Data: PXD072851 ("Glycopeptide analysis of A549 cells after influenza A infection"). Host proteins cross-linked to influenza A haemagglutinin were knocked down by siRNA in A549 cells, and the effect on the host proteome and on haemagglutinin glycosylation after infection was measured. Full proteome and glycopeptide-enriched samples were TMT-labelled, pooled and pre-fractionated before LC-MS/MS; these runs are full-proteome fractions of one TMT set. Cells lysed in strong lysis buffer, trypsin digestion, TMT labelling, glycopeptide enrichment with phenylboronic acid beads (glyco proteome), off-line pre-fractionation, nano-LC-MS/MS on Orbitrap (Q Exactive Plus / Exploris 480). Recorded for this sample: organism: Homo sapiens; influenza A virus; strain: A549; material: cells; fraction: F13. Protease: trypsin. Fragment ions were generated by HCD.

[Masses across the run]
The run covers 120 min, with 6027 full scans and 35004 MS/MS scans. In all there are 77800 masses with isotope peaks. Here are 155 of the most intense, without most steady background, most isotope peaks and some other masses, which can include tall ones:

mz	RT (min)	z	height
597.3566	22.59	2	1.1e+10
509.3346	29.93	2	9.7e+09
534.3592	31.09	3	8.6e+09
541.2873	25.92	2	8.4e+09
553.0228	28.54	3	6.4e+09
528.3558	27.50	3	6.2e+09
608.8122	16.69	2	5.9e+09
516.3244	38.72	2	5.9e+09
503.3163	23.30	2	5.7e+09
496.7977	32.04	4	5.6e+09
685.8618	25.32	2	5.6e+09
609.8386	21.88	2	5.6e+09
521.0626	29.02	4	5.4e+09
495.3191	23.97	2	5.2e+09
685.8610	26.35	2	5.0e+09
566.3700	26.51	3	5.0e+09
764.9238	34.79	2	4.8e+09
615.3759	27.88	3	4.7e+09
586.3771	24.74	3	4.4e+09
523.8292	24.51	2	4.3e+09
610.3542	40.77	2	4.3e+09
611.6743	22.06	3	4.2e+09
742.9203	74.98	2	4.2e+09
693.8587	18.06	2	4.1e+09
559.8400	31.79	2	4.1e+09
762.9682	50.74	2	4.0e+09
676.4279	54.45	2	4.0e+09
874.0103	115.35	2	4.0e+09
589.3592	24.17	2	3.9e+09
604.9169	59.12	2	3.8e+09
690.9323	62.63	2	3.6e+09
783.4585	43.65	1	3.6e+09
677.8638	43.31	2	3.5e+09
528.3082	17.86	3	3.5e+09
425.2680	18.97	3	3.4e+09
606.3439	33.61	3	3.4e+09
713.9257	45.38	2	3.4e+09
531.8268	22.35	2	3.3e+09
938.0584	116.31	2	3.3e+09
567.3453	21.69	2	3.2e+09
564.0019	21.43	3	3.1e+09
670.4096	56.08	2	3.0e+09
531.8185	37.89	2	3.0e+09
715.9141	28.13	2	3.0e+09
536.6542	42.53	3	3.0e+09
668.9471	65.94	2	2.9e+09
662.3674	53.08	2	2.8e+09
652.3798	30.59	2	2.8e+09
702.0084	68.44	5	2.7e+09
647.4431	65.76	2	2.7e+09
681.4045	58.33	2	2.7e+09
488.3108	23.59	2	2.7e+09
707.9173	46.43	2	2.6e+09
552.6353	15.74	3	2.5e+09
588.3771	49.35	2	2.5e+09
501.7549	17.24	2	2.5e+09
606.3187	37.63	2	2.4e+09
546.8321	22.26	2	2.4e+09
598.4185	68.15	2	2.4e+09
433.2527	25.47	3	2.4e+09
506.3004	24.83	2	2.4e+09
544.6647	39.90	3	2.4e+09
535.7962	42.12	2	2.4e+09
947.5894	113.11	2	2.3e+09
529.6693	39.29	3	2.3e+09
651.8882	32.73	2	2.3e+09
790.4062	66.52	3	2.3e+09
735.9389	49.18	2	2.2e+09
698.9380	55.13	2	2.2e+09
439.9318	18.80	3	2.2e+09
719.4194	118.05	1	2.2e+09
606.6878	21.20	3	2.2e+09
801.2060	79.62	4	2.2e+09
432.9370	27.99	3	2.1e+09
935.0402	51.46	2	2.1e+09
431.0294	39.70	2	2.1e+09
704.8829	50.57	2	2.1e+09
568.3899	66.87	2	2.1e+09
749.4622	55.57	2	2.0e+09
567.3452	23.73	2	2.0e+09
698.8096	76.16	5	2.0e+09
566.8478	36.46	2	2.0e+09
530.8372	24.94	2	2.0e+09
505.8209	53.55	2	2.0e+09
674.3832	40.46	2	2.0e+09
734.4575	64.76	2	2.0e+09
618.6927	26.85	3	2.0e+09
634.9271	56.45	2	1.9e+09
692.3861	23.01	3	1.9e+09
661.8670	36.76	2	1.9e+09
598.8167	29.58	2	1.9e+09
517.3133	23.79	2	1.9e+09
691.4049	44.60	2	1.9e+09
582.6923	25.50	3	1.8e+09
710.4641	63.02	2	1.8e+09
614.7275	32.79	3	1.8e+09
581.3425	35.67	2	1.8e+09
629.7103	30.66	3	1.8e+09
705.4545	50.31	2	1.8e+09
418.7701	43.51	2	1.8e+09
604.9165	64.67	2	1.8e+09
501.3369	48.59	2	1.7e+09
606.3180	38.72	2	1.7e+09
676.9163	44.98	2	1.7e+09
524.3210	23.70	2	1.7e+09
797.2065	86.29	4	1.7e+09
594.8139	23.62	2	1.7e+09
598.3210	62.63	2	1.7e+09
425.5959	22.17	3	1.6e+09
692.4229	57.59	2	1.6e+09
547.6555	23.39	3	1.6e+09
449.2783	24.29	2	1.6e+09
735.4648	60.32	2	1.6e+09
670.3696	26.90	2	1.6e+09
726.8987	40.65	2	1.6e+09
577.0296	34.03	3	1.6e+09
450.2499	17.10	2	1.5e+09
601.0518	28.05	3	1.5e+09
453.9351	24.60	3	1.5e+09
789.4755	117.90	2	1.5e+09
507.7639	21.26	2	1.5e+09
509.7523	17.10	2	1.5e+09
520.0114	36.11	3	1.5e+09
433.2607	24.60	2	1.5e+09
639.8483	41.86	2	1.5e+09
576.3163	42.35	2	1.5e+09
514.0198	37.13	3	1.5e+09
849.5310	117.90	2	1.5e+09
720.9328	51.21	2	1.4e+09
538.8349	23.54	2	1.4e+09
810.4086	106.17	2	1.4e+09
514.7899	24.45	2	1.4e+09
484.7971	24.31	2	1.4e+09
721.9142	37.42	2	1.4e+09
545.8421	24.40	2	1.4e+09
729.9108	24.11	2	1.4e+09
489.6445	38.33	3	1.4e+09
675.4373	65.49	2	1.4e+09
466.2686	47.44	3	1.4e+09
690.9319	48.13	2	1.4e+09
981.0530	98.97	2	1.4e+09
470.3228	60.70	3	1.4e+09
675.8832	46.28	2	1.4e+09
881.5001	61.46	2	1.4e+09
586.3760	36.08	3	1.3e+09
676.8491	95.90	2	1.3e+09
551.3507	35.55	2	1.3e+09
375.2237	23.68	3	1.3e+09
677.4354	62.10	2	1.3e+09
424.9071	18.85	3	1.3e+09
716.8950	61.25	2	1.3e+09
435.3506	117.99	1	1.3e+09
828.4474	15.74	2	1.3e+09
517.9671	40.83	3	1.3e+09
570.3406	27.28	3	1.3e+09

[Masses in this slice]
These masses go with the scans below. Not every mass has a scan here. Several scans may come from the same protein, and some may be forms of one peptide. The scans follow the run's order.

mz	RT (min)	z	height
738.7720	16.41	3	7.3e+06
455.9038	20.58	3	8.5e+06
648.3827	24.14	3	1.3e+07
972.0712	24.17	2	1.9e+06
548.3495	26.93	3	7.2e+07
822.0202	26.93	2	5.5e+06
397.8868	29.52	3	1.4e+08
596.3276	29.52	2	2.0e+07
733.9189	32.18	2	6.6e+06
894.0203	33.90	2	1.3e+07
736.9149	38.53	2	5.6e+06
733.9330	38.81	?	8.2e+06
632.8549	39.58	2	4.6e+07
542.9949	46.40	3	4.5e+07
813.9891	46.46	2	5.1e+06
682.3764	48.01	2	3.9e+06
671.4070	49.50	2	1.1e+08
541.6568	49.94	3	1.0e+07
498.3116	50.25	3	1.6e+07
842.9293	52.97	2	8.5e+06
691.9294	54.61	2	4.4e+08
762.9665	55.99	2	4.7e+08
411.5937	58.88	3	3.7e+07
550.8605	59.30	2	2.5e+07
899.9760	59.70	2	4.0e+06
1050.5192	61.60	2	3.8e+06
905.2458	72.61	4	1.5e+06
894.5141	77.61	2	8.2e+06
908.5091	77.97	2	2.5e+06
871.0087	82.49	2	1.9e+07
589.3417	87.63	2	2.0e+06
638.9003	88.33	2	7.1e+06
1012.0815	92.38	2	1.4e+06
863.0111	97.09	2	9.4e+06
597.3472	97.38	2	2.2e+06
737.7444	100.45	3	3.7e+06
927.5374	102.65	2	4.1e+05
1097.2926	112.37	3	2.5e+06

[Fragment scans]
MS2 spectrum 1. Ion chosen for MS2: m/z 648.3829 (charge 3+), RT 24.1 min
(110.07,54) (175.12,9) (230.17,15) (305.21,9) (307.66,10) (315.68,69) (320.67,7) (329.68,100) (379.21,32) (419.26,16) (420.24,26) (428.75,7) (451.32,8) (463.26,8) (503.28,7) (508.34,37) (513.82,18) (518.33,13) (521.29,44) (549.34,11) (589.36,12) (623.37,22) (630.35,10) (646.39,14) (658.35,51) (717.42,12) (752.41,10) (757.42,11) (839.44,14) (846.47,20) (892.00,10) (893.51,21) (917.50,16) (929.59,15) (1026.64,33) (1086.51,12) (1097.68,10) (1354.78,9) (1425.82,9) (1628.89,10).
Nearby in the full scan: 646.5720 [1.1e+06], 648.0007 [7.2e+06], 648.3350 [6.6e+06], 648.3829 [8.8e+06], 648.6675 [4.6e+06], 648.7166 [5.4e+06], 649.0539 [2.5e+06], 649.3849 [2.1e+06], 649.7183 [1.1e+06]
Peak labels: y1 = 175.12 | cleaved tag = 305.21 | b1 = 419.26 | y6 2+ = 513.82 | b2 = 518.33 | y7 2+ = 549.34 | b3 = 589.36 | b4 = 646.39 | b5 = 717.42 | b6 = 846.47 | b7 = 917.50 | y5 = 929.59 | y6 = 1026.64 | y7 = 1097.68 | y10 = 1354.78 | y11 = 1425.82
Assignment: (tmtpro)-NVAGAEAPPPQK(tmtpro)R
Posterior probability: 0.99
Next best: none

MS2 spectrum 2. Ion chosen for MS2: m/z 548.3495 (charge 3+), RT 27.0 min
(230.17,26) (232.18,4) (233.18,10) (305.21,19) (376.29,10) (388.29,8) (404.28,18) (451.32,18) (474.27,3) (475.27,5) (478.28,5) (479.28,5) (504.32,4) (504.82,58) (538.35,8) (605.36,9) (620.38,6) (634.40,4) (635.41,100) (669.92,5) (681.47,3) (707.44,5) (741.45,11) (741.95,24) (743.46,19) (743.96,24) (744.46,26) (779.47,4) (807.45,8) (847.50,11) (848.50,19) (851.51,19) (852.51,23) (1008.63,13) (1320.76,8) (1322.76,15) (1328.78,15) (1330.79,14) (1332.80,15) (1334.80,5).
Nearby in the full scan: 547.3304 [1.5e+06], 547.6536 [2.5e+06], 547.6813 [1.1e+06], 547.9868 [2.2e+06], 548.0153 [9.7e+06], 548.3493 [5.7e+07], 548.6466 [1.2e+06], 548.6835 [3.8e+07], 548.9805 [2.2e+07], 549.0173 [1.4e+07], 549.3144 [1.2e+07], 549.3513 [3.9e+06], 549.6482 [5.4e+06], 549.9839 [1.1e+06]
Peak labels: cleaved tag = 305.21 | a1 = 376.29 | b1 = 404.28 | y1 = 451.32 | b4 2+ = 504.82 | y2 = 538.35 | internal K(tmtpro)GD = 605.36 | y6 2+ = 620.38 | y3 = 635.41 | y5 = 807.45 | b4 = 1008.63
Assignment: (tmtpro)-VK(tmtpro)GDPSK(tmtpro)
Posterior probability: 0.99
Next best: none

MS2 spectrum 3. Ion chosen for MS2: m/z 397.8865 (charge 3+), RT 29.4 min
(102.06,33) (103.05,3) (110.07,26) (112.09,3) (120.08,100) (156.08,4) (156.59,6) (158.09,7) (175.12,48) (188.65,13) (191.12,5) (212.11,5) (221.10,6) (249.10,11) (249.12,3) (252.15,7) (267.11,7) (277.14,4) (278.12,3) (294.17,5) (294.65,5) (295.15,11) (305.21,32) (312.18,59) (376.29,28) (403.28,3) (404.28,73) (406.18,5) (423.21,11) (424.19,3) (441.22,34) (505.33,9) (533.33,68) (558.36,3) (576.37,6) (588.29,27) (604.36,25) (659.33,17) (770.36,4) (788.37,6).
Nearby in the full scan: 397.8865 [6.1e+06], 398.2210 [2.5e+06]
Peak labels: imm(E) = 102.06 | imm(H) = 110.07 | imm(R-NH3) = 112.09 | imm(F) = 120.08 | y2 2+ = 156.59 | y1-NH3 = 158.09 | y1 = 175.12 | y3-H2O 2+ = 212.11 | internal EH-H2O = 249.10 | internal EH = 267.11 | y2-H2O = 294.17 | y4 2+ = 294.65 | y2-NH3 = 295.15 | cleaved tag = 305.21 | y2 = 312.18 | a1 = 376.29 | b1 = 404.28 | y3-H2O = 423.21 | y3-NH3 = 424.19 | y3 = 441.22 | a2 = 505.33 | b2 = 533.33 | a3 = 576.37 | y4 = 588.29 | b3 = 604.36 | y5 = 659.33 | y6-H2O = 770.36 | y6 = 788.37
Assignment: (tmtpro)-VEAFEHR
Posterior probability: 0.99
Next best: none

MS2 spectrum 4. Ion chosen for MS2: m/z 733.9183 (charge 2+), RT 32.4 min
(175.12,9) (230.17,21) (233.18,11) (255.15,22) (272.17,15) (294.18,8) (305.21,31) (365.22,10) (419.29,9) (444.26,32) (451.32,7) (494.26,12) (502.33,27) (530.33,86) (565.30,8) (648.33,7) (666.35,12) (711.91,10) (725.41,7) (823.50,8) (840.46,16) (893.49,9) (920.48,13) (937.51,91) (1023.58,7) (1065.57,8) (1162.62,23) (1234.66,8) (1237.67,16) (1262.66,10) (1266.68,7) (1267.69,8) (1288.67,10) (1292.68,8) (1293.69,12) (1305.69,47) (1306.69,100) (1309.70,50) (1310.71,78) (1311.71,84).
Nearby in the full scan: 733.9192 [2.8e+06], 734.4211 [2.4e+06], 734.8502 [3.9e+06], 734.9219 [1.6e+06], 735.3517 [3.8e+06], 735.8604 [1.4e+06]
Peak labels: y1 = 175.12 | y2-NH3 = 255.15 | y2 = 272.17 | internal PPV = 294.18 | cleaved tag = 305.21 | internal PPVA = 365.22 | y4 = 444.26 | internal PPVAE = 494.26 | a2 = 502.33 | b2 = 530.33 | internal PPVAEA = 565.30 | p-NH3 2+ = 725.41 | b5 = 823.50 | y8 = 840.46 | y9-NH3 = 920.48 | y9 = 937.51 | b7 = 1023.58 | y10 = 1065.57
Assignment: (tmtpro)-PQPPVAEATPR
Posterior probability: 0.99
Next best: none

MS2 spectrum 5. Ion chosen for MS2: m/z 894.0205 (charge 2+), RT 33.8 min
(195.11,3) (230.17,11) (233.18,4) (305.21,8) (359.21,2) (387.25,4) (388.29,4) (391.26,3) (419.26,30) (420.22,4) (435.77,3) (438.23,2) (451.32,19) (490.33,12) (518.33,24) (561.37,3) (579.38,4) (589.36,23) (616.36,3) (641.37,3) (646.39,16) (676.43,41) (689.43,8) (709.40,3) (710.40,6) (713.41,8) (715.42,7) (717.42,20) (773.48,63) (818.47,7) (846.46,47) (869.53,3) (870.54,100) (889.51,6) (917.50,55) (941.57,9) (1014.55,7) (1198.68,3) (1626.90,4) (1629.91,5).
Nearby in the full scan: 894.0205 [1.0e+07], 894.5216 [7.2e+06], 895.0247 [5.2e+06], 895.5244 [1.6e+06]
Against scan 1, this peptide measures about 156.10 Da lighter. Recurring here: that scan's b1, b2, b3, b4, b5, b6 and b7. Moved by the same mass: that scan's y5 to 773.48 (y4 here), y6 to 870.54 (y5 here), y7 to 941.57 (y6 here), y10 to 1198.68 (y9 here).
Peak labels: internal PP = 195.11 | cleaved tag = 305.21 | a1 = 391.26 | b1 = 419.26 | internal PPPQ = 420.22 | y1 = 451.32 | a2 = 490.33 | b2 = 518.33 | a3 = 561.37 | y2 = 579.38 | b3 = 589.36 | b4 = 646.39 | y3 = 676.43 | a5 = 689.43 | b5 = 717.42 | y4 = 773.48 | a6 = 818.47 | b6 = 846.46 | y5 = 870.54 | a7 = 889.51 | b7 = 917.50 | y6 = 941.57 | b8 = 1014.55 | y9 = 1198.68
Assignment: (tmtpro)-NVAGAEAPPPQK(tmtpro)
Posterior probability: 0.99
Next best: none

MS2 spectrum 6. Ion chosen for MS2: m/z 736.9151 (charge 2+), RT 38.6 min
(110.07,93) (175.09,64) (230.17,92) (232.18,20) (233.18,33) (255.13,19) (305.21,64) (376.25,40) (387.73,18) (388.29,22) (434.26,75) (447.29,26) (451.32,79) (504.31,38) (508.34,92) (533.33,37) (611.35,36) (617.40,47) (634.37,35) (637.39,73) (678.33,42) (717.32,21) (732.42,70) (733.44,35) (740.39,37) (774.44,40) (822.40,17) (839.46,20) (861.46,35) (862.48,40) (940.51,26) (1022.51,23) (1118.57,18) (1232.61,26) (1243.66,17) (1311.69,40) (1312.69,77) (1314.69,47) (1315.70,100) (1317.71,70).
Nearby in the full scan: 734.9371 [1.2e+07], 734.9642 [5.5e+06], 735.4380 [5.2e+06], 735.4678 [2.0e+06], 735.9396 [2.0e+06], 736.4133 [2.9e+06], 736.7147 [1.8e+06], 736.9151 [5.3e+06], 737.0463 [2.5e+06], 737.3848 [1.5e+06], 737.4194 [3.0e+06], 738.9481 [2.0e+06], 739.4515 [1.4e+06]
Peak labels: cleaved tag = 305.21 | b1 = 434.26 | y1 = 451.32 | b2 = 533.33 | y2 = 611.35 | b3 = 634.37 | b4 = 733.44 | y3 = 740.39 | y4 = 839.46 | b5 = 862.48 | y5 = 940.51 | b6 = 1022.51
Assignment: (tmtpro)-EVTVEC(cam)K(tmtpro)
Posterior probability: 0.99
Next best: none

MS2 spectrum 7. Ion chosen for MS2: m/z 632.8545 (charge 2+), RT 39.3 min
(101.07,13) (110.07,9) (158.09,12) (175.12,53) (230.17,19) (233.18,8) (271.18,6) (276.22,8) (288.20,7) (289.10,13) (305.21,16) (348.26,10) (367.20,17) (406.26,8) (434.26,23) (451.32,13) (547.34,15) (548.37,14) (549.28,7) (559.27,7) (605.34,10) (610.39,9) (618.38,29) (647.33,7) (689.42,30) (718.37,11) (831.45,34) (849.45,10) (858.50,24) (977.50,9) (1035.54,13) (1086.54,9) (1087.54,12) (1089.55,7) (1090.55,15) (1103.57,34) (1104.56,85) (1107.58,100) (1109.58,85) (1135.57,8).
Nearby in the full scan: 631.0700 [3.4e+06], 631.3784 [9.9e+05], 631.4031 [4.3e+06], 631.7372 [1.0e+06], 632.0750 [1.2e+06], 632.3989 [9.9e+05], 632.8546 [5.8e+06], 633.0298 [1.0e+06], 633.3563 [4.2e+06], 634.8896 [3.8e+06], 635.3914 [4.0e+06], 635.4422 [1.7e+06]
Peak labels: imm(Q) = 101.07 | y1-NH3 = 158.09 | y1 = 175.12 | y2-NH3 = 271.18 | y2 = 288.20 | cleaved tag = 305.21 | a1 = 406.26 | b1 = 434.26 | b2 = 547.34 | y4-NH3 = 559.27 | b3 = 618.38 | y5 = 647.33 | b4 = 689.42 | y6 = 718.37 | y7 = 831.45 | b5 = 849.45 | b6 = 977.50
Assignment: (tmtpro)-ELAAC(cam)QLR
Posterior probability: 0.99
Next best: none

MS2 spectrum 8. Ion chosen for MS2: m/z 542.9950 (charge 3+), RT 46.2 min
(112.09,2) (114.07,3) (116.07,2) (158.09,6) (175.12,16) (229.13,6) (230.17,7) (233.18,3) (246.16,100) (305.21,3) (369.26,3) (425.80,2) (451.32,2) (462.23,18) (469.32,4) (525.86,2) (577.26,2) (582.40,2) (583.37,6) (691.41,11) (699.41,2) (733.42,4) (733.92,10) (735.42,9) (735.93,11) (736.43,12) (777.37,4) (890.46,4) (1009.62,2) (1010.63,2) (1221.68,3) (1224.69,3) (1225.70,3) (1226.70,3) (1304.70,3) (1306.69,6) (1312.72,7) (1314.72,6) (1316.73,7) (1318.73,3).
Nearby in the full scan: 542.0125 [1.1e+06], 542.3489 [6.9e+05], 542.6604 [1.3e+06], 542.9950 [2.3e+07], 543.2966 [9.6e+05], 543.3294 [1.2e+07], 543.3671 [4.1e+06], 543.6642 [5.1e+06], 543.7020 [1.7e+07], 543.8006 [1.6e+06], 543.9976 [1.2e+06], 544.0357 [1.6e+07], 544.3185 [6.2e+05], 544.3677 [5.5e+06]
Peak labels: imm(R-NH3) = 112.09 | y1-NH3 = 158.09 | y1 = 175.12 | y2-NH3 = 229.13 | y2 = 246.16 | cleaved tag = 305.21 | b1 2+ = 369.26 | b2 2+ = 425.80 | y4 = 462.23 | b3 2+ = 469.32 | b4 2+ = 525.86 | y5 = 577.26 | b5 2+ = 583.37 | b7 2+ = 691.41 | y7 = 777.37 | y8 = 890.46
Assignment: (tmtpro)-K(tmtpro)LSLDTDAR
Posterior probability: 0.99
Next best: none

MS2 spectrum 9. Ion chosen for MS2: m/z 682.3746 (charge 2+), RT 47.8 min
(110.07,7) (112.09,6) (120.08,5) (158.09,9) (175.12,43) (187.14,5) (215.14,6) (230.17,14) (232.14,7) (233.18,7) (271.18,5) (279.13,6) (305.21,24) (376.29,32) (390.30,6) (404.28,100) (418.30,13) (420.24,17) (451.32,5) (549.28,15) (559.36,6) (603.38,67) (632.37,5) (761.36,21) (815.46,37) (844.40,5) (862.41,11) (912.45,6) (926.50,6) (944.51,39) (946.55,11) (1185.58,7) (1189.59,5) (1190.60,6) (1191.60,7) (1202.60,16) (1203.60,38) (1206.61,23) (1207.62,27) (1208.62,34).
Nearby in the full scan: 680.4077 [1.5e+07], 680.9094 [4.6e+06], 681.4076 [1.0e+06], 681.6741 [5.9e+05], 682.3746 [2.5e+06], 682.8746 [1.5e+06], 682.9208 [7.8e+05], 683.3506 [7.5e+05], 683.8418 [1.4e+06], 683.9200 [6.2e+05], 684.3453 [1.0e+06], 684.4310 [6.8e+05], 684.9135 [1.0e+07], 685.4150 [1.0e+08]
Peak labels: imm(R-NH3) = 112.09 | y1-NH3 = 158.09 | y1 = 175.12 | y2-NH3 = 271.18 | cleaved tag = 305.21 | b1 = 420.24 | b2 = 549.28 | y5 = 603.38 | b4 = 761.36 | y7 = 815.46 | b5-H2O = 844.40 | b5 = 862.41 | y8-H2O = 926.50 | y8 = 944.51
Assignment: (tmtpro)-DEPDTLTLR
Posterior probability: 0.99
Next best: none

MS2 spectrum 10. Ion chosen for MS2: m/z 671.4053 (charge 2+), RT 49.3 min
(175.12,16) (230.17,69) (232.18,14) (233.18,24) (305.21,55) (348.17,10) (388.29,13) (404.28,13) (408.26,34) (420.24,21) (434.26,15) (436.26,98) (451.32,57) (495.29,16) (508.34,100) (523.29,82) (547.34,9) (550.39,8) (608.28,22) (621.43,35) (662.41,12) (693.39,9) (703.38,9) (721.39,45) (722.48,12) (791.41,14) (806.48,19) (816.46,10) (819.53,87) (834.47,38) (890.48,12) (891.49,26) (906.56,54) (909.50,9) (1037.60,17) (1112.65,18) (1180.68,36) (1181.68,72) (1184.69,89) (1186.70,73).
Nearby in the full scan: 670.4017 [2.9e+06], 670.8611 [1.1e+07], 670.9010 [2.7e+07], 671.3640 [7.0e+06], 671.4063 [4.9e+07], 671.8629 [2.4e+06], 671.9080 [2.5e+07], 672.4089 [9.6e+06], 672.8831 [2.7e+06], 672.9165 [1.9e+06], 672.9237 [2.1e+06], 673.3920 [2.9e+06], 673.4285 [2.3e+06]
Peak labels: cleaved tag = 305.21 | a1 = 408.26 | b1 = 436.26 | y1 = 451.32 | a2 = 495.29 | y2 = 508.34 | b2 = 523.29 | y3 = 621.43 | a4 = 693.39 | b4-H2O = 703.38 | b4 = 721.39 | y4 = 722.48 | a5 = 806.48 | b5-H2O = 816.46 | y5 = 819.53 | b5 = 834.47 | b6 = 891.49 | y6 = 906.56
Assignment: (tmtpro)-MSPTIGK(tmtpro)
Posterior probability: 0.99
Next best: none

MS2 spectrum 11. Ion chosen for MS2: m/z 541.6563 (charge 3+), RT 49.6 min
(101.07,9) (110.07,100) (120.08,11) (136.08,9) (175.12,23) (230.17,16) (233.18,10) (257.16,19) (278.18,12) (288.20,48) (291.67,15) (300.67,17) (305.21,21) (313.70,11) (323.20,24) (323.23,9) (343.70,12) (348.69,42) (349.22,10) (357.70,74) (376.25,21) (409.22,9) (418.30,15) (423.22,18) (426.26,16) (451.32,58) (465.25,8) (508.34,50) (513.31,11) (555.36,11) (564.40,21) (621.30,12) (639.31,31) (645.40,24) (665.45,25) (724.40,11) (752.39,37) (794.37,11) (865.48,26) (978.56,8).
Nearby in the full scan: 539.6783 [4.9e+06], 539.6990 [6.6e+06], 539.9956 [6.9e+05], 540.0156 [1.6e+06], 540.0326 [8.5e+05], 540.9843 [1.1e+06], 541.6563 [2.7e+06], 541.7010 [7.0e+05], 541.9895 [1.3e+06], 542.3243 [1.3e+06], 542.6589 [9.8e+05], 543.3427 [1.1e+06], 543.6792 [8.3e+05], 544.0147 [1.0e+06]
Peak labels: imm(H) = 110.07 | b2 2+ = 257.16 | b3-H2O 2+ = 291.67 | b3 2+ = 300.67 | cleaved tag = 305.21 | b4-H2O 2+ = 348.69 | b4 2+ = 357.70 | b1 = 376.25 | b5 2+ = 423.22 | y1 = 451.32 | b2 = 513.31 | y2 = 564.40 | y3 = 665.45
Assignment: (tmtpro)-AHSNMLTIK(tmtpro)
Posterior probability: 0.98
Next best: none
Probable co-eluting peptide: (tmtpro)-C(cam)SSILLHGK(tmtpro)/3 at m/z 541.66, with y2 = 508.34 | b3 = 639.31 | y3 = 645.40 | b4 = 752.39 | b5 = 865.48 | b6 = 978.56

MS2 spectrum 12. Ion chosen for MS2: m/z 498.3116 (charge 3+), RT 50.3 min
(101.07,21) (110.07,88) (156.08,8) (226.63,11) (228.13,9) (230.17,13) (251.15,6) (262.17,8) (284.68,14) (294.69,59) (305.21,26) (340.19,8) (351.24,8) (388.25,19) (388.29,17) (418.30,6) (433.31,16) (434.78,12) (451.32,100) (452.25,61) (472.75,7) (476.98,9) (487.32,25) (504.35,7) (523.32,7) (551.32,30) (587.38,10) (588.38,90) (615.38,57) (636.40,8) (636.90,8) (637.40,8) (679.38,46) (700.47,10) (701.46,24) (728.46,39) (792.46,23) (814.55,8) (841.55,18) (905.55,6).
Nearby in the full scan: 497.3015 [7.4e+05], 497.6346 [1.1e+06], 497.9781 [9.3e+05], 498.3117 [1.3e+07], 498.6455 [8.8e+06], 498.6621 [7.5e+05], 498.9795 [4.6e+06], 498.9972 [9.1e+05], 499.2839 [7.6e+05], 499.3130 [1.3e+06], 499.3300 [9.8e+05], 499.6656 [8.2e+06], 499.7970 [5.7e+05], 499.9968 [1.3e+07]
Peak labels: imm(Q) = 101.07 | imm(H) = 110.07 | internal VQ = 228.13 | internal LH = 251.15 | y2 2+ = 294.69 | cleaved tag = 305.21 | y3 2+ = 351.24 | y1-H2O = 433.31 | y1 = 451.32 | b1 = 452.25 | p-CH4SO 3+ = 476.98 | b2-CH4SO = 487.32 | a2 = 523.32 | b2 = 551.32 | y2 = 588.38 | b3-CH4SO = 615.38 | b3 = 679.38 | y3 = 701.46 | b4-CH4SO = 728.46 | b4 = 792.46 | y4 = 814.55 | b5-CH4SO = 841.55 | b5 = 905.55
Assignment: (tmtpro)-M(ox)VQLLHK(tmtpro)
Posterior probability: 0.70
Next best: other (0.30)

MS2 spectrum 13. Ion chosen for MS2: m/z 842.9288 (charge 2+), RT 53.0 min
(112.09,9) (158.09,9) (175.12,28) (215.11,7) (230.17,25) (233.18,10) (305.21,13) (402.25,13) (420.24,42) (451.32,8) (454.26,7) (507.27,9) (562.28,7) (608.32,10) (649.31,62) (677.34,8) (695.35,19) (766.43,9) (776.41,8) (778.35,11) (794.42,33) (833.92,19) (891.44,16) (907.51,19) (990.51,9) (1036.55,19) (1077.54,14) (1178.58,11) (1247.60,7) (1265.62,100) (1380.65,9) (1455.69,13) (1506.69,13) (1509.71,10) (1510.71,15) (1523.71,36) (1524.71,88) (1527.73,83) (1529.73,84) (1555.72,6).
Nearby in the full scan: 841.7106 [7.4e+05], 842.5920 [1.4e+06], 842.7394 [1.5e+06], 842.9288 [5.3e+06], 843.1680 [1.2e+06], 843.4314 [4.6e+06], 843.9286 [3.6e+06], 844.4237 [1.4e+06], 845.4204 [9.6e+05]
Peak labels: imm(R-NH3) = 112.09 | y1-NH3 = 158.09 | y1 = 175.12 | y2-NH3 = 215.11 | cleaved tag = 305.21 | y4 = 402.25 | b1 = 420.24 | b2 = 507.27 | y5 = 562.28 | b3 = 608.32 | y6 = 649.31 | b4-H2O = 677.34 | b4 = 695.35 | a5 = 766.43 | b5-H2O = 776.41 | y7 = 778.35 | b5 = 794.42 | p-H2O 2+ = 833.92 | y8 = 891.44 | b6 = 907.51 | y9 = 990.51 | b7 = 1036.55 | y10 = 1077.54 | y11 = 1178.58 | y12-H2O = 1247.60 | y12 = 1265.62
Assignment: (tmtpro)-DSTSVLESC(cam)GLGR
Posterior probability: 0.99
Next best: none

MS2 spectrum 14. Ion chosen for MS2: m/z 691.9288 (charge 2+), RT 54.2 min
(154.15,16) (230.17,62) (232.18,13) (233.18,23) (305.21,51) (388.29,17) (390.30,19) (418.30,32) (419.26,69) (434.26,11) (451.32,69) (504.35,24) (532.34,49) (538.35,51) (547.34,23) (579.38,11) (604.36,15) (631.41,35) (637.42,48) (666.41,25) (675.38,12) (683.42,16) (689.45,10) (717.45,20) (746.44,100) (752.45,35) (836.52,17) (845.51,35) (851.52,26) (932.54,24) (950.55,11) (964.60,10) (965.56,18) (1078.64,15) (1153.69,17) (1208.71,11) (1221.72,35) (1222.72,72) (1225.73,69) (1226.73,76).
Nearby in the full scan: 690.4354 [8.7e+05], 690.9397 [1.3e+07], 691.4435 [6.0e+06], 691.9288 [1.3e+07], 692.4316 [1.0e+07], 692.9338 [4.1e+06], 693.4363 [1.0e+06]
Peak labels: cleaved tag = 305.21 | b1 = 419.26 | y1 = 451.32 | a2 = 504.35 | b2 = 532.34 | y2 = 538.35 | b3 = 631.41 | y3 = 637.42 | p-NH3 2+ = 683.42 | b4 = 746.44 | y4 = 752.45 | b5 = 845.51 | y5 = 851.52 | b6 = 932.54 | y6 = 964.60
Assignment: (tmtpro)-NIVDVSK(tmtpro)
Posterior probability: 0.99
Next best: none

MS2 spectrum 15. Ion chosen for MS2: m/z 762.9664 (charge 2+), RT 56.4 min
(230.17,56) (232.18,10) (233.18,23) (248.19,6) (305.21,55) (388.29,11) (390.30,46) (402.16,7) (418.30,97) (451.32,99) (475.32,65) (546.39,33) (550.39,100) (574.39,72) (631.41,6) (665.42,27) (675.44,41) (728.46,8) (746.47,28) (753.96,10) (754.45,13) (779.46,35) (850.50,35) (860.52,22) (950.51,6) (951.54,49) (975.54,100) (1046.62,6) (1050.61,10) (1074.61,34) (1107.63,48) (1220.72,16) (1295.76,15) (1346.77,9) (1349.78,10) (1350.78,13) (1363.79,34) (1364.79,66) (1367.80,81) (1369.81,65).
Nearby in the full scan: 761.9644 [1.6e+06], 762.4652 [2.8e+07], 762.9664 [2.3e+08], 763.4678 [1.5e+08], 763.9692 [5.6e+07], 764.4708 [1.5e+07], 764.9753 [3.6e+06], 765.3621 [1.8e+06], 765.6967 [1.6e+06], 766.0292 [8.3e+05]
Peak labels: cleaved tag = 305.21 | a1 = 390.30 | internal TAND = 402.16 | b1 = 418.30 | y1 = 451.32 | b2 = 475.32 | a3 = 546.39 | y2 = 550.39 | b3 = 574.39 | y3 = 665.42 | b4 = 675.44 | b5-H2O = 728.46 | b5 = 746.47 | p-H2O 2+ = 753.96 | p-NH3 2+ = 754.45 | y4 = 779.46 | y5 = 850.50 | b6 = 860.52 | y6 = 951.54 | b7 = 975.54 | a8 = 1046.62 | y7 = 1050.61 | b8 = 1074.61 | y8 = 1107.63
Assignment: (tmtpro)-LGVTANDVK(tmtpro)
Posterior probability: 0.99
Next best: none

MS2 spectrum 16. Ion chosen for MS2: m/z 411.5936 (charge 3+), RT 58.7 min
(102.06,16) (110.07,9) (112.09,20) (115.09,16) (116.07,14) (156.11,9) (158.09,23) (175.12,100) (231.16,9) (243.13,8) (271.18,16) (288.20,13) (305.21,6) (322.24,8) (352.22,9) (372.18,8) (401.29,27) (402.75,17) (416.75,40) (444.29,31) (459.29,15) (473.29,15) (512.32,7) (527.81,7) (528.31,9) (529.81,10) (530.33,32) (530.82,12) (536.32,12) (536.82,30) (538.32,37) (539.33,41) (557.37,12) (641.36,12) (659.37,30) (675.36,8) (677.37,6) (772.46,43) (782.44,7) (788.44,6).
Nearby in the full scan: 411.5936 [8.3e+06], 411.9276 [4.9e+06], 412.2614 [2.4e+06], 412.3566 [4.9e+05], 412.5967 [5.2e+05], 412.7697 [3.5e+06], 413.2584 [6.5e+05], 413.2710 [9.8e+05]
Peak labels: imm(E) = 102.06 | imm(R-NH3) = 112.09 | y1-NH3 = 158.09 | y1 = 175.12 | b1 2+ = 231.16 | internal LE = 243.13 | y2-NH3 = 271.18 | y2 = 288.20 | cleaved tag = 305.21 | b3 2+ = 352.22 | internal LEE = 372.18 | y3 = 401.29 | b4 2+ = 416.75 | b5 2+ = 473.29 | y4-H2O = 512.32 | y4 = 530.33 | b2-NH3 = 557.37 | y5-H2O = 641.36 | y5 = 659.37 | y6 = 772.46
Assignment: (tmtpro)-RLEELLR
Posterior probability: 0.99
Next best: none

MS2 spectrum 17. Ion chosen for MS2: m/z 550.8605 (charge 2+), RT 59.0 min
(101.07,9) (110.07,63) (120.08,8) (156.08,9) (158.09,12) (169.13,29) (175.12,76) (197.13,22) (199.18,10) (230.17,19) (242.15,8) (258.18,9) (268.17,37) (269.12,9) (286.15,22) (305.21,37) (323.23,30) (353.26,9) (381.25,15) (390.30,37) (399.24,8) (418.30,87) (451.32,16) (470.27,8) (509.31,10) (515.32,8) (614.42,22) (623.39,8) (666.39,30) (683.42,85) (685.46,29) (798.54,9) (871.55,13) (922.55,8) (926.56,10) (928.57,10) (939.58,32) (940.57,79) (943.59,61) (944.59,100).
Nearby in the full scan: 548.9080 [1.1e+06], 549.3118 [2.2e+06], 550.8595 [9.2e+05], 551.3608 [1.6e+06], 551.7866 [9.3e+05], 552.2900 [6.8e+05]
Peak labels: imm(Q) = 101.07 | y1-NH3 = 158.09 | y1 = 175.12 | internal PVA = 268.17 | y2-NH3 = 286.15 | cleaved tag = 305.21 | internal PVAL = 381.25 | a1 = 390.30 | y3-NH3 = 399.24 | b1 = 418.30 | y4-NH3 = 470.27 | internal PVALQ = 509.31 | b3 = 614.42 | y6-NH3 = 666.39 | y6 = 683.42 | b4 = 685.46 | b5 = 798.54
Assignment: (tmtpro)-IPVALQR
Posterior probability: 0.99
Next best: none

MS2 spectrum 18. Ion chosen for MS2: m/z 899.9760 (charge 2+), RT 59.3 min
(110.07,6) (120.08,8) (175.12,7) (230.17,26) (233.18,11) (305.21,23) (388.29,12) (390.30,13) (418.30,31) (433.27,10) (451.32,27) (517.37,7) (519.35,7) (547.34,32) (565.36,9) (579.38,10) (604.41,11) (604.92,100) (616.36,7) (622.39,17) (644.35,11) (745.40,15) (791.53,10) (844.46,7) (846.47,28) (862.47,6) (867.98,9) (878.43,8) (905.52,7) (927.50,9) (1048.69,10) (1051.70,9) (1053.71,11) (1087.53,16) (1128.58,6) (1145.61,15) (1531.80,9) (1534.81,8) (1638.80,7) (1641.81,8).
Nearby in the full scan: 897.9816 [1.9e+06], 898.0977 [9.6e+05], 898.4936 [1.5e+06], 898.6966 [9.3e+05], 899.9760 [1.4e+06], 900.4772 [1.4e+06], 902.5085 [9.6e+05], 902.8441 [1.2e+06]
Peak labels: imm(F) = 120.08 | cleaved tag = 305.21 | b1 = 433.27 | y1 = 451.32 | y2 = 579.38 | p-CH4SO 2+ = 867.98
Assignment: (tmtpro)-QMFAQM(ox)YQK(tmtpro)
Posterior probability: 0.40
Next best: (tmtpro)-QM(ox)FAQMYQK(tmtpro) (0.25); (tmtpro)-LTDGC(cam)AHSMAK(tmtpro) (0.10); other (0.25)

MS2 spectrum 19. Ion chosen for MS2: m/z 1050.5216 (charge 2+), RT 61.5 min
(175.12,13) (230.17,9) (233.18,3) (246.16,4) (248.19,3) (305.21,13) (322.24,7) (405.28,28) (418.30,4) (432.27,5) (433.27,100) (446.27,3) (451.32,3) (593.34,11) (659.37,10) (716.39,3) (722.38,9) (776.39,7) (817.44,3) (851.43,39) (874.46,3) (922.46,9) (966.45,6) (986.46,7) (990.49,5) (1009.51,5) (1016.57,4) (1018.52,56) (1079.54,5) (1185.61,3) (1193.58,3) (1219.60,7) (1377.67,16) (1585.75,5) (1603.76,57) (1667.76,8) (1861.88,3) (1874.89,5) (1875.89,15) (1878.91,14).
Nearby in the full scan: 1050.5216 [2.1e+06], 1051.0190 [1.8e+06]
Peak labels: y1 = 175.12 | y2 = 246.16 | cleaved tag = 305.21 | a1 = 405.28 | b1 = 433.27 | y4 = 446.27 | y5 = 593.34 | b3 = 659.37 | b4 = 716.39 | y6 = 722.38 | b5 = 817.44 | y7 = 851.43 | b6 = 874.46 | y8 = 966.45 | p-CH4SO 2+ = 1018.52 | y9 = 1079.54 | b9-CH4SO = 1185.61 | y11-CH4SO = 1219.60 | y13-CH4SO = 1377.67 | y15-CH4SO = 1603.76 | y15 = 1667.76
Assignment: (tmtpro)-QPEGTGM(ox)IDEEFTVAR
Posterior probability: 0.99
Next best: none

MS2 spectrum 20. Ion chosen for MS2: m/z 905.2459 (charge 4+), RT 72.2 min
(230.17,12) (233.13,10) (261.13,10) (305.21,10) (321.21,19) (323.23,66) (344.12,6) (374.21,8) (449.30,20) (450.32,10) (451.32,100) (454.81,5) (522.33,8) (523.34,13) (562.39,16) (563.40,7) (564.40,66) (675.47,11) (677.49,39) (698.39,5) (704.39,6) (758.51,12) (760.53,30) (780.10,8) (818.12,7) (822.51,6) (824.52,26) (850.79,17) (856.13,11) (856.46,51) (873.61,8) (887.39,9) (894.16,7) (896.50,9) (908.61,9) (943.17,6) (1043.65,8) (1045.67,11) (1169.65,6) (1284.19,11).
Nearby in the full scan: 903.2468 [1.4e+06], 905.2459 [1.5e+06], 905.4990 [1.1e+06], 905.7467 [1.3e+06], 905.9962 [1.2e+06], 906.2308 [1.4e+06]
Peak labels: none
Assignment: no confident match

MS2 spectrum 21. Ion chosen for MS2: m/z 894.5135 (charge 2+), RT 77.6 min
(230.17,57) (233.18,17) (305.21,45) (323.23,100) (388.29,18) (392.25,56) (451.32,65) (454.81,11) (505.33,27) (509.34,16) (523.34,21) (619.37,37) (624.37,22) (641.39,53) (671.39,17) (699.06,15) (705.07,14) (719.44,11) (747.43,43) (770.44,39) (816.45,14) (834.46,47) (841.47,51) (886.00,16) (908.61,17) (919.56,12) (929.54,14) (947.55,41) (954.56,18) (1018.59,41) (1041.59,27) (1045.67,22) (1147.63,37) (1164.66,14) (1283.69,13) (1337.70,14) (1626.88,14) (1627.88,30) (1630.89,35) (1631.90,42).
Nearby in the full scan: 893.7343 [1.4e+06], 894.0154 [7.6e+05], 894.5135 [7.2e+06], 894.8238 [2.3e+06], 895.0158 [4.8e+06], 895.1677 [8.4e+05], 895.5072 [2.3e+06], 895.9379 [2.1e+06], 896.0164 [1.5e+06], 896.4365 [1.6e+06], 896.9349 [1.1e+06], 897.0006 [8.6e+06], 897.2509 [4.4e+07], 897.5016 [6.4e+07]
Peak labels: cleaved tag = 305.21 | b1 = 392.25 | y1 = 451.32 | b2 = 505.33 | b3 = 619.37 | y2-NH3 = 624.37 | y2 = 641.39 | a4 = 719.44 | b4 = 747.43 | y3 = 770.44 | b5-H2O = 816.45 | b5 = 834.46 | y4 = 841.47 | p-NH3 2+ = 886.00 | a6 = 919.56 | b6-H2O = 929.54 | b6 = 947.55 | y5 = 954.56 | b7 = 1018.59 | y6 = 1041.59 | b8 = 1147.63 | y8 = 1283.69 | b9 = 1337.70
Assignment: (tmtpro)-SLNQSLAEW(kyn)K(tmtpro)
Posterior probability: 0.90
Next best: none

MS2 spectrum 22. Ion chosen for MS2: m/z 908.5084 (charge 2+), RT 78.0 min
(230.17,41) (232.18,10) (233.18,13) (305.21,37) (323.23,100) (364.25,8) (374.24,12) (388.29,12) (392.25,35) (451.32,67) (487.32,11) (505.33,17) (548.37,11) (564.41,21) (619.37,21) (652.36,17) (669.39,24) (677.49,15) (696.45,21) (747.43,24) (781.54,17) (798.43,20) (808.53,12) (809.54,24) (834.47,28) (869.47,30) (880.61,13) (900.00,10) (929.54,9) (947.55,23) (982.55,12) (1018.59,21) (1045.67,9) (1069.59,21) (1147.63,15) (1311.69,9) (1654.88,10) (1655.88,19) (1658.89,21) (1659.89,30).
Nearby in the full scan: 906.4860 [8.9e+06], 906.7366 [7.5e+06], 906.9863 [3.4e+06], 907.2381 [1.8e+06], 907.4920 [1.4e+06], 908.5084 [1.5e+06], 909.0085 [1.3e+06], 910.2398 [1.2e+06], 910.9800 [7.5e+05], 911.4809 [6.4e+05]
Relative to scan 21, the neutral mass is about 27.99 Da heavier. Recurring here: that scan's b2, b3, b4, b5, b6, b7, b8 and y1. Shifted by that mass: scan 21's y2 to 669.39, y3 to 798.43, y4 to 869.47, y5 to 982.55, y6 to 1069.59.
Peak labels: cleaved tag = 305.21 | a1 = 364.25 | b1 = 392.25 | y1 = 451.32 | b2-H2O = 487.32 | b2 = 505.33 | b3 = 619.37 | y2-NH3 = 652.36 | y2 = 669.39 | b4 = 747.43 | y3 = 798.43 | b5 = 834.47 | y4 = 869.47 | p-NH3 2+ = 900.00 | b6-H2O = 929.54 | b6 = 947.55 | y5 = 982.55 | b7 = 1018.59 | y6 = 1069.59 | b8 = 1147.63 | y8 = 1311.69
Assignment: (tmtpro)-SLNQSLAEW(diox)K(tmtpro)
Posterior probability: 0.90
Next best: none

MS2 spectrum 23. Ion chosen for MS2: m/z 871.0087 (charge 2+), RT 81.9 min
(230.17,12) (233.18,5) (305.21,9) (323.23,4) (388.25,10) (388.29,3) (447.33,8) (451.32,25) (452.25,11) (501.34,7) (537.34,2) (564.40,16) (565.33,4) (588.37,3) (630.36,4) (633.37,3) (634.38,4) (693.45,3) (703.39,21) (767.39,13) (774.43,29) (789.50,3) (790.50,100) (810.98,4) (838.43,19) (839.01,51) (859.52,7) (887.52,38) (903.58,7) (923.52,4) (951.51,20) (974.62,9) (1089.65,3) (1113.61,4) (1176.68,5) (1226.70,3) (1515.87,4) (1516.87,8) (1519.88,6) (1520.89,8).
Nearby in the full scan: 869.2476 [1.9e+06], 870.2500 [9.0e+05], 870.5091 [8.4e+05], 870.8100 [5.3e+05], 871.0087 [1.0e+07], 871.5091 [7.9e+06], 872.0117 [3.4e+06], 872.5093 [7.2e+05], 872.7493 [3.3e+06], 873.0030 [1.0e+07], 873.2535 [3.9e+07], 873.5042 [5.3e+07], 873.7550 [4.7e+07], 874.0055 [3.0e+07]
Peak labels: cleaved tag = 305.21 | y1 = 451.32 | b1 = 452.25 | b2-CH4SO = 501.34 | a2 = 537.34 | y2 = 564.40 | b2 = 565.33 | b3-CH4SO = 588.37 | y3 = 693.45 | b4-CH4SO = 703.39 | b4 = 767.39 | b5-CH4SO = 774.43 | y4 = 790.50 | b5 = 838.43 | p-CH4SO 2+ = 839.01 | b6-CH4SO = 887.52 | y5 = 903.58 | a6 = 923.52 | b6 = 951.51 | y6 = 974.62 | y7 = 1089.65 | b8-CH4SO = 1113.61 | y8 = 1176.68 | b9-CH4SO = 1226.70
Assignment: (tmtpro)-M(ox)ISDAIPELK(tmtpro)
Posterior probability: 0.99
Next best: none

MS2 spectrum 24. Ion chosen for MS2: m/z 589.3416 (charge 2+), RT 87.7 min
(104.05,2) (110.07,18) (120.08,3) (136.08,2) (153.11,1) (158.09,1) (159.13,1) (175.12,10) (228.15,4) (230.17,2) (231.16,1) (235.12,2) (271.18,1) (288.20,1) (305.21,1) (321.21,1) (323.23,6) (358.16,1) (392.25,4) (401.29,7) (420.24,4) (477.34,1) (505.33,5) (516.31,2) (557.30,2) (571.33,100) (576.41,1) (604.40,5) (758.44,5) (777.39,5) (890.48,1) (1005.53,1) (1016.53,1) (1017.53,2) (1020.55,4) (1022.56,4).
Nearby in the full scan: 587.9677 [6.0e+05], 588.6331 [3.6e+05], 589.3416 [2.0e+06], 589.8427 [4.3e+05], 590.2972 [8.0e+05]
Peak labels: y1-NH3 = 158.09 | y1 = 175.12 | y2-NH3 = 271.18 | y2 = 288.20 | cleaved tag = 305.21 | internal LED = 358.16 | a1 = 392.25 | y3 = 401.29 | b1 = 420.24 | a2 = 505.33 | y4 = 516.31 | y6 = 758.44 | b4 = 777.39 | b5 = 890.48
Assignment: (tmtpro)-DLEDLLR
Posterior probability: 0.99
Next best: none

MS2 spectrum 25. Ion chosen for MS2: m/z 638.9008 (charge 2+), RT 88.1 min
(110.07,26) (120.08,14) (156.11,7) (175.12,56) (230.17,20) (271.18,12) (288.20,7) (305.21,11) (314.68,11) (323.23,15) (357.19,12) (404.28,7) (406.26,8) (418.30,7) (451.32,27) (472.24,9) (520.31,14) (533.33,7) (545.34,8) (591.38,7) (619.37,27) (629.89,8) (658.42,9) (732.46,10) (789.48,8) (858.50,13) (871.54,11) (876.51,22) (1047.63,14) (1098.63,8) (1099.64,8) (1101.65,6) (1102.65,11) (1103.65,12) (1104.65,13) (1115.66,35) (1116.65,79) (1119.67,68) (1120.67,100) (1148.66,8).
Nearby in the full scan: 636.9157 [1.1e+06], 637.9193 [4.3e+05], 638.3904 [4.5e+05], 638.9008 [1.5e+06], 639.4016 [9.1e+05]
Peak labels: y1 = 175.12 | y2-NH3 = 271.18 | y2 = 288.20 | cleaved tag = 305.21 | b1 = 406.26 | b2 = 520.31 | y5 = 545.34 | a3 = 591.38 | b3 = 619.37 | p-H2O 2+ = 629.89 | y6 = 658.42 | b4 = 732.46 | b5 = 789.48 | b6-H2O = 858.50 | y8 = 871.54 | b6 = 876.51
Assignment: (tmtpro)-TNVLGSILR
Posterior probability: 0.99
Next best: none

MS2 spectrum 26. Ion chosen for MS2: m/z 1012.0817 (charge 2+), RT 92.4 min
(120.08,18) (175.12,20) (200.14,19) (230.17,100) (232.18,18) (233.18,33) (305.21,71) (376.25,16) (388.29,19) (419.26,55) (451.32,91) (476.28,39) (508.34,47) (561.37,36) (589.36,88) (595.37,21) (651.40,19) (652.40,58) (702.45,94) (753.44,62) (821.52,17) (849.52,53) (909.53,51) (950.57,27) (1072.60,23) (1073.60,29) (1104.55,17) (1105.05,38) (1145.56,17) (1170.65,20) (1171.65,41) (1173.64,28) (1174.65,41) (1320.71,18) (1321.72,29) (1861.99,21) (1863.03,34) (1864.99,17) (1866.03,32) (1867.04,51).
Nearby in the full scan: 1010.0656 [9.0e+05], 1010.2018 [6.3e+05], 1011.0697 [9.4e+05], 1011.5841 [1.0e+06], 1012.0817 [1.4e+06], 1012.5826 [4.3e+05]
Peak labels: imm(F) = 120.08 | cleaved tag = 305.21 | b1 = 419.26 | y1 = 451.32 | b2 = 476.28 | y2 = 508.34 | a3 = 561.37 | b3 = 589.36 | y3 = 595.37 | y4 = 652.40 | b4 = 702.45 | y5 = 753.44 | a5 = 821.52 | b5 = 849.52 | y7 = 909.53 | b6 = 950.57 | y8 = 1072.60 | y8 isotope = 1073.60 | b8 = 1170.65 | b8 isotope = 1171.65 | y9 = 1173.64 | y9 isotope = 1174.65 | y10 = 1320.71 | y10 isotope = 1321.72
Assignment: (tmtpro)-NGLLFTYGVTGSGK(tmtpro) selected as M+1
Posterior probability: 0.99
Next best: none

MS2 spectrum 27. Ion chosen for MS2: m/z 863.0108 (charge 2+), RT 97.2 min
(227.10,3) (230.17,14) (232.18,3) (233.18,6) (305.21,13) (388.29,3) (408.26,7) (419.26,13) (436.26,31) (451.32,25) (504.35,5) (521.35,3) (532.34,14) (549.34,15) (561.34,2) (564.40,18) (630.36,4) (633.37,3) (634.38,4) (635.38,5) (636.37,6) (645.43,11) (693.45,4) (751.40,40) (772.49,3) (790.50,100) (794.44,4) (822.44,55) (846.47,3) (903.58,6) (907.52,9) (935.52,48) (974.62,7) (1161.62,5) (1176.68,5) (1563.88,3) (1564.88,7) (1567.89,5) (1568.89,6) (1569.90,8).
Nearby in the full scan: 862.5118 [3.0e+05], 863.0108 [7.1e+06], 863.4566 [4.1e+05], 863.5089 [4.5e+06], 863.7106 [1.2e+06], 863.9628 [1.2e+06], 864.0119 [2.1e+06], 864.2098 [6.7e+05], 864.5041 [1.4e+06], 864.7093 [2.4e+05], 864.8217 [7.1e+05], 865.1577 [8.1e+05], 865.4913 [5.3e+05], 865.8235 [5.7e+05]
Compared with scan 23, the neutral mass is about 16.00 Da lighter. Recurring here: that scan's y1, y2, y3, y4, y5, y6 and y8. Shifted by that mass: that scan's b1 to 436.26, b2 to 549.34, b4 to 751.40, b5 to 822.44, b6 to 935.52.
Peak labels: internal PE = 227.10 | cleaved tag = 305.21 | a1 = 408.26 | b1 = 436.26 | y1 = 451.32 | a2 = 521.35 | b2 = 549.34 | y2 = 564.40 | b3 = 636.37 | y3 = 693.45 | b4 = 751.40 | y4-H2O = 772.49 | y4 = 790.50 | a5 = 794.44 | b5 = 822.44 | y5 = 903.58 | a6 = 907.52 | b6 = 935.52 | y6 = 974.62 | b8 = 1161.62 | y8 = 1176.68
Assignment: (tmtpro)-MISDAIPELK(tmtpro)
Posterior probability: 0.99
Next best: none

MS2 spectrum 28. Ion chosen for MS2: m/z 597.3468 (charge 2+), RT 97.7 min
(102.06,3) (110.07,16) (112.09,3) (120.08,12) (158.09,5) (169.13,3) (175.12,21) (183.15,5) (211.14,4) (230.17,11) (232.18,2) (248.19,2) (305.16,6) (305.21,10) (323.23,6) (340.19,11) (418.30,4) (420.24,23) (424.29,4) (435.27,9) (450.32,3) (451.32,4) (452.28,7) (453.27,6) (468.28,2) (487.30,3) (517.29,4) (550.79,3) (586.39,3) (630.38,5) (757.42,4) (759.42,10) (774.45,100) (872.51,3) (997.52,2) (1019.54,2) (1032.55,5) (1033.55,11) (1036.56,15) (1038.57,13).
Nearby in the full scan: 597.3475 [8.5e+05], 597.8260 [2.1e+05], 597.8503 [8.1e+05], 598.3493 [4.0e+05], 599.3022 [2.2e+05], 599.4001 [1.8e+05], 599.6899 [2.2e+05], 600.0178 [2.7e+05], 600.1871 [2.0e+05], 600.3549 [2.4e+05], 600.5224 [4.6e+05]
Peak labels: imm(E) = 102.06 | imm(R-NH3) = 112.09 | imm(F) = 120.08 | y1-NH3 = 158.09 | y1 = 175.12 | internal PL-CO = 183.15 | internal PL = 211.14 | y2-NH3 = 305.16 | cleaved tag = 305.21 | internal PLE = 340.19 | b1 = 420.24 | y3 = 435.27 | internal PLEL = 453.27 | b2 = 517.29 | b3 = 630.38 | y6-NH3 = 757.42 | b4 = 759.42 | y6 = 774.45 | b5 = 872.51
Assignment: (tmtpro)-DPLELFR
Posterior probability: 0.99
Next best: none

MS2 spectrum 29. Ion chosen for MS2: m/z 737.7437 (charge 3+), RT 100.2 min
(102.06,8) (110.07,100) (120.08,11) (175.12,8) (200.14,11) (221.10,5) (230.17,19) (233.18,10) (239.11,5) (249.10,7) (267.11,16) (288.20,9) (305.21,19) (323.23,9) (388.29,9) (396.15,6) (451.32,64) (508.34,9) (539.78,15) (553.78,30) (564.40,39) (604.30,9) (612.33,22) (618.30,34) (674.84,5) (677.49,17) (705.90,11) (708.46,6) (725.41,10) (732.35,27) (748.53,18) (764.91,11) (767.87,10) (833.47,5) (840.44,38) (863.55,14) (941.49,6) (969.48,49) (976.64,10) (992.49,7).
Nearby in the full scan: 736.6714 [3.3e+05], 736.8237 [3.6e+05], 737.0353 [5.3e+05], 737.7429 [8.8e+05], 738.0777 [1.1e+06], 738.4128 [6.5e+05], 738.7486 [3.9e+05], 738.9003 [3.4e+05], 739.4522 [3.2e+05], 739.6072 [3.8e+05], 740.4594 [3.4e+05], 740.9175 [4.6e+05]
Peak labels: imm(E) = 102.06 | imm(H) = 110.07 | internal EH-CO = 239.11 | internal EH-H2O = 249.10 | internal EH = 267.11 | cleaved tag = 305.21 | internal EHE = 396.15 | y1 = 451.32 | b7 2+ = 553.78 | y2 = 564.40 | b3 = 612.33 | b8 2+ = 618.30 | b9 2+ = 674.84 | y3 = 677.49 | b4 = 725.41 | b10 2+ = 732.35 | y4 = 748.53 | b11 2+ = 767.87 | b5 = 840.44 | y5 = 863.55 | a6 = 941.49 | b6 = 969.48 | y6 = 976.64
Assignment: (tmtpro)-SGYIDEHELDALLK(tmtpro)
Posterior probability: 0.99
Next best: none

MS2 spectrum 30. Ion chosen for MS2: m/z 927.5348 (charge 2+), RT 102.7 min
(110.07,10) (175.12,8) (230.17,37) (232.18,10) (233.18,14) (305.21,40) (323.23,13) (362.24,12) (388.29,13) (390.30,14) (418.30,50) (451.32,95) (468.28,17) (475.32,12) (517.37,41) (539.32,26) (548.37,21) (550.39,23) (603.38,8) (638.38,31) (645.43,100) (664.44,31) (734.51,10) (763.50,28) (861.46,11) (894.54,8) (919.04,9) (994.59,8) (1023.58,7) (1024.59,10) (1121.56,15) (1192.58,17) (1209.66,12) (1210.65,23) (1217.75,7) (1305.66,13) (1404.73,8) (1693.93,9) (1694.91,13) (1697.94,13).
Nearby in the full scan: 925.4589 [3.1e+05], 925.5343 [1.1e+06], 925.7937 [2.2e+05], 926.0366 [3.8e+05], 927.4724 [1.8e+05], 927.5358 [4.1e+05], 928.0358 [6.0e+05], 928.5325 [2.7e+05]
Peak labels: cleaved tag = 305.21 | a1 = 390.30 | b1 = 418.30 | y1 = 451.32 | b2 = 517.37 | y2 = 548.37 | y3 = 645.43 | b3 = 664.44 | b4 = 763.50 | b5 = 894.54 | b6 = 1023.58 | b8 = 1209.66
Assignment: (tmtpro)-LVFVMEGEPPK(tmtpro)
Posterior probability: 0.90
Next best: none

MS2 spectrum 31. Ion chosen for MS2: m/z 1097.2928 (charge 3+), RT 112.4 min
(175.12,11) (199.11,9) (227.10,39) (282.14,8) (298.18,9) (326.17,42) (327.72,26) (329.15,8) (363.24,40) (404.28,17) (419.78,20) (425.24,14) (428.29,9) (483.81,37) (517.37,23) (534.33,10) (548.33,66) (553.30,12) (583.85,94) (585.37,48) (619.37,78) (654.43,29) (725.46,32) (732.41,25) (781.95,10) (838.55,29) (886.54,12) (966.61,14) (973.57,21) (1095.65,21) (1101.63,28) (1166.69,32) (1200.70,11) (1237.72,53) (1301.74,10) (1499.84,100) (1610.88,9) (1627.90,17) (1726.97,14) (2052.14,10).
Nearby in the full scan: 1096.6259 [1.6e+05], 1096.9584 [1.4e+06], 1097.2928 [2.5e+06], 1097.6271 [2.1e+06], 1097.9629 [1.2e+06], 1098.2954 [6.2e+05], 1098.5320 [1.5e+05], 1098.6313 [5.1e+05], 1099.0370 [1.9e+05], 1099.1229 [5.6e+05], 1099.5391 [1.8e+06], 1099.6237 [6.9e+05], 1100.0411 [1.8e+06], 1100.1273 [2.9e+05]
Peak labels: y1 = 175.12 | internal PT = 199.11 | internal PE = 227.10 | internal IPS = 298.18 | internal PEV = 326.17 | b3 2+ = 327.72 | internal QEA = 329.15 | b4 2+ = 363.24 | b1 = 404.28 | b5 2+ = 419.78 | internal PEVV = 425.24 | b6 2+ = 483.81 | b2 = 517.37 | b7 2+ = 548.33 | internal PEVVQ = 553.30 | b8 2+ = 583.85 | y5 = 585.37 | b9 2+ = 619.37 | b3 = 654.43 | b4 = 725.46 | b11 2+ = 732.41 | b12 2+ = 781.95 | b5 = 838.55 | y8 = 886.54 | b6 = 966.61 | y9 = 973.57 | b7 = 1095.65 | y10 = 1101.63 | b8 = 1166.69 | y11 = 1200.70 | b9 = 1237.72 | y12 = 1301.74 | y14 = 1499.84 | y15-NH3 = 1610.88 | y15 = 1627.90 | y16 = 1726.97 | y19 = 2052.14
Assignment: (tmtpro)-VLHALQEAAPEVVQPTTVQSSTIPSLLR selected as M+1
Posterior probability: 0.99
Next best: none

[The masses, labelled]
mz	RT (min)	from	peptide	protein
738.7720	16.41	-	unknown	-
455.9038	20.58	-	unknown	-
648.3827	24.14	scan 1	(tmtpro)-NVAGAEAPPPQK(tmtpro)R	METTL1
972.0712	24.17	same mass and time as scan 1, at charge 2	(tmtpro)-NVAGAEAPPPQK(tmtpro)R	METTL1
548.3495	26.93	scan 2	(tmtpro)-VK(tmtpro)GDPSK(tmtpro)	SLTM
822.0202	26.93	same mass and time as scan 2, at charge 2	(tmtpro)-VK(tmtpro)GDPSK(tmtpro)	SLTM
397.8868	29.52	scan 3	(tmtpro)-VEAFEHR	MTREX
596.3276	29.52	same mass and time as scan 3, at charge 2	(tmtpro)-VEAFEHR	MTREX
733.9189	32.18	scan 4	(tmtpro)-PQPPVAEATPR	SEPTIN9
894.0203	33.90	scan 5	(tmtpro)-NVAGAEAPPPQK(tmtpro)	METTL1
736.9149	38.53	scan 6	(tmtpro)-EVTVEC(cam)K(tmtpro)	ATP1B3
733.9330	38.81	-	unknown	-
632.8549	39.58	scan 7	(tmtpro)-ELAAC(cam)QLR	KIF5B
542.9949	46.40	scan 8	(tmtpro)-K(tmtpro)LSLDTDAR	SLTM
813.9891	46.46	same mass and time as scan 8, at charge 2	(tmtpro)-K(tmtpro)LSLDTDAR	SLTM
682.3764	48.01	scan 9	(tmtpro)-DEPDTLTLR	SRCAP
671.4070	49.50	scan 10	(tmtpro)-MSPTIGK(tmtpro)	MTREX
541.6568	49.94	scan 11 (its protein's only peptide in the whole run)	(tmtpro)-AHSNMLTIK(tmtpro)	ATG2A (rests on one peptide)
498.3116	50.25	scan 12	(tmtpro)-M(ox)VQLLHK(tmtpro) (uncertain)	-
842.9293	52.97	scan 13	(tmtpro)-DSTSVLESC(cam)GLGR	SRCAP
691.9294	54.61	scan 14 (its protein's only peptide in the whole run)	(tmtpro)-NIVDVSK(tmtpro)	MDP1 (rests on one peptide)
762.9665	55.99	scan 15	(tmtpro)-LGVTANDVK(tmtpro)	MDH1
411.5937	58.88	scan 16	(tmtpro)-RLEELLR	MTREX (or a close relative)
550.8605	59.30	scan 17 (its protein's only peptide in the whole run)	(tmtpro)-IPVALQR	DDX28 (rests on one peptide)
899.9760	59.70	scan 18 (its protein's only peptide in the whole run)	(tmtpro)-QMFAQM(ox)YQK(tmtpro) (only a guess)	ANXA7, if the peptide is right (rests on one peptide)
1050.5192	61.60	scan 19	(tmtpro)-QPEGTGM(ox)IDEEFTVAR	KIF5B
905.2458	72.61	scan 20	unknown	-
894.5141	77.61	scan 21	(tmtpro)-SLNQSLAEW(kyn)K(tmtpro)	ATP1B3
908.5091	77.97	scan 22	(tmtpro)-SLNQSLAEW(diox)K(tmtpro)	ATP1B3
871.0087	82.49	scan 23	(tmtpro)-M(ox)ISDAIPELK(tmtpro)	MDH2
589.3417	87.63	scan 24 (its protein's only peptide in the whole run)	(tmtpro)-DLEDLLR	ZSCAN5DP (or a close relative) (rests on one peptide)
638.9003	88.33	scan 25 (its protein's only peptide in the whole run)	(tmtpro)-TNVLGSILR	NARS2 (rests on one peptide)
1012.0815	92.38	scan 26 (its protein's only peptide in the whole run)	(tmtpro)-NGLLFTYGVTGSGK(tmtpro) selected as M+1	KIF23 (rests on one peptide)
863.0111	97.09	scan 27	(tmtpro)-MISDAIPELK(tmtpro)	MDH2
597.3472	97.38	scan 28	(tmtpro)-DPLELFR	PSMD5
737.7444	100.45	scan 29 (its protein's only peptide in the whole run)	(tmtpro)-SGYIDEHELDALLK(tmtpro)	CALB2 (rests on one peptide)
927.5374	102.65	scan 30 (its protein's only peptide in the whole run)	(tmtpro)-LVFVMEGEPPK(tmtpro)	GEN1 (rests on one peptide)
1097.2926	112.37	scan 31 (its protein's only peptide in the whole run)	(tmtpro)-VLHALQEAAPEVVQPTTVQSSTIPSLLR selected as M+1	DDX28 (rests on one peptide)

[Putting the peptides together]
- Scans 1 and 5: 2 peptides of tRNA (guanine-N(7)-)-methyltransferase (METTL1, Q9UBP6). These scans cover residues 7-19 of its 276 residues.
- Scans 2 and 8: 2 peptides of SAFB-like transcription modulator (SLTM, Q9NWH9). These scans cover residues 460-466 and 746-754 of its 1034 residues.
- Scans 3, 10 and 16: 3 peptides of Exosome RNA helicase MTR4 (MTREX, P42285). These scans cover residues 543-549, 797-803 and 999-1005 of its 1042 residues. 1 of the peptides could also come from a close relative.
- Scans 6, 21 and 22: 2 peptides of Sodium/potassium-transporting ATPase subunit beta-3 (ATP1B3, P54709). These scans cover residues 8-17 and 245-251 of its 279 residues.
- Scans 7 and 19: 2 peptides of Kinesin-1 heavy chain (KIF5B, P33176). These scans cover residues 576-591 and 628-635 of its 963 residues.
- Scans 9 and 13: 2 peptides of Helicase SRCAP (SRCAP, Q6ZRS2). These scans cover residues 1846-1854 and 3028-3040 of its 3230 residues.
- Scans 17 and 31: 2 peptides of Probable ATP-dependent RNA helicase DDX28 (DDX28, Q9NUL7). These scans cover residues 38-44 and 137-164 of its 540 residues.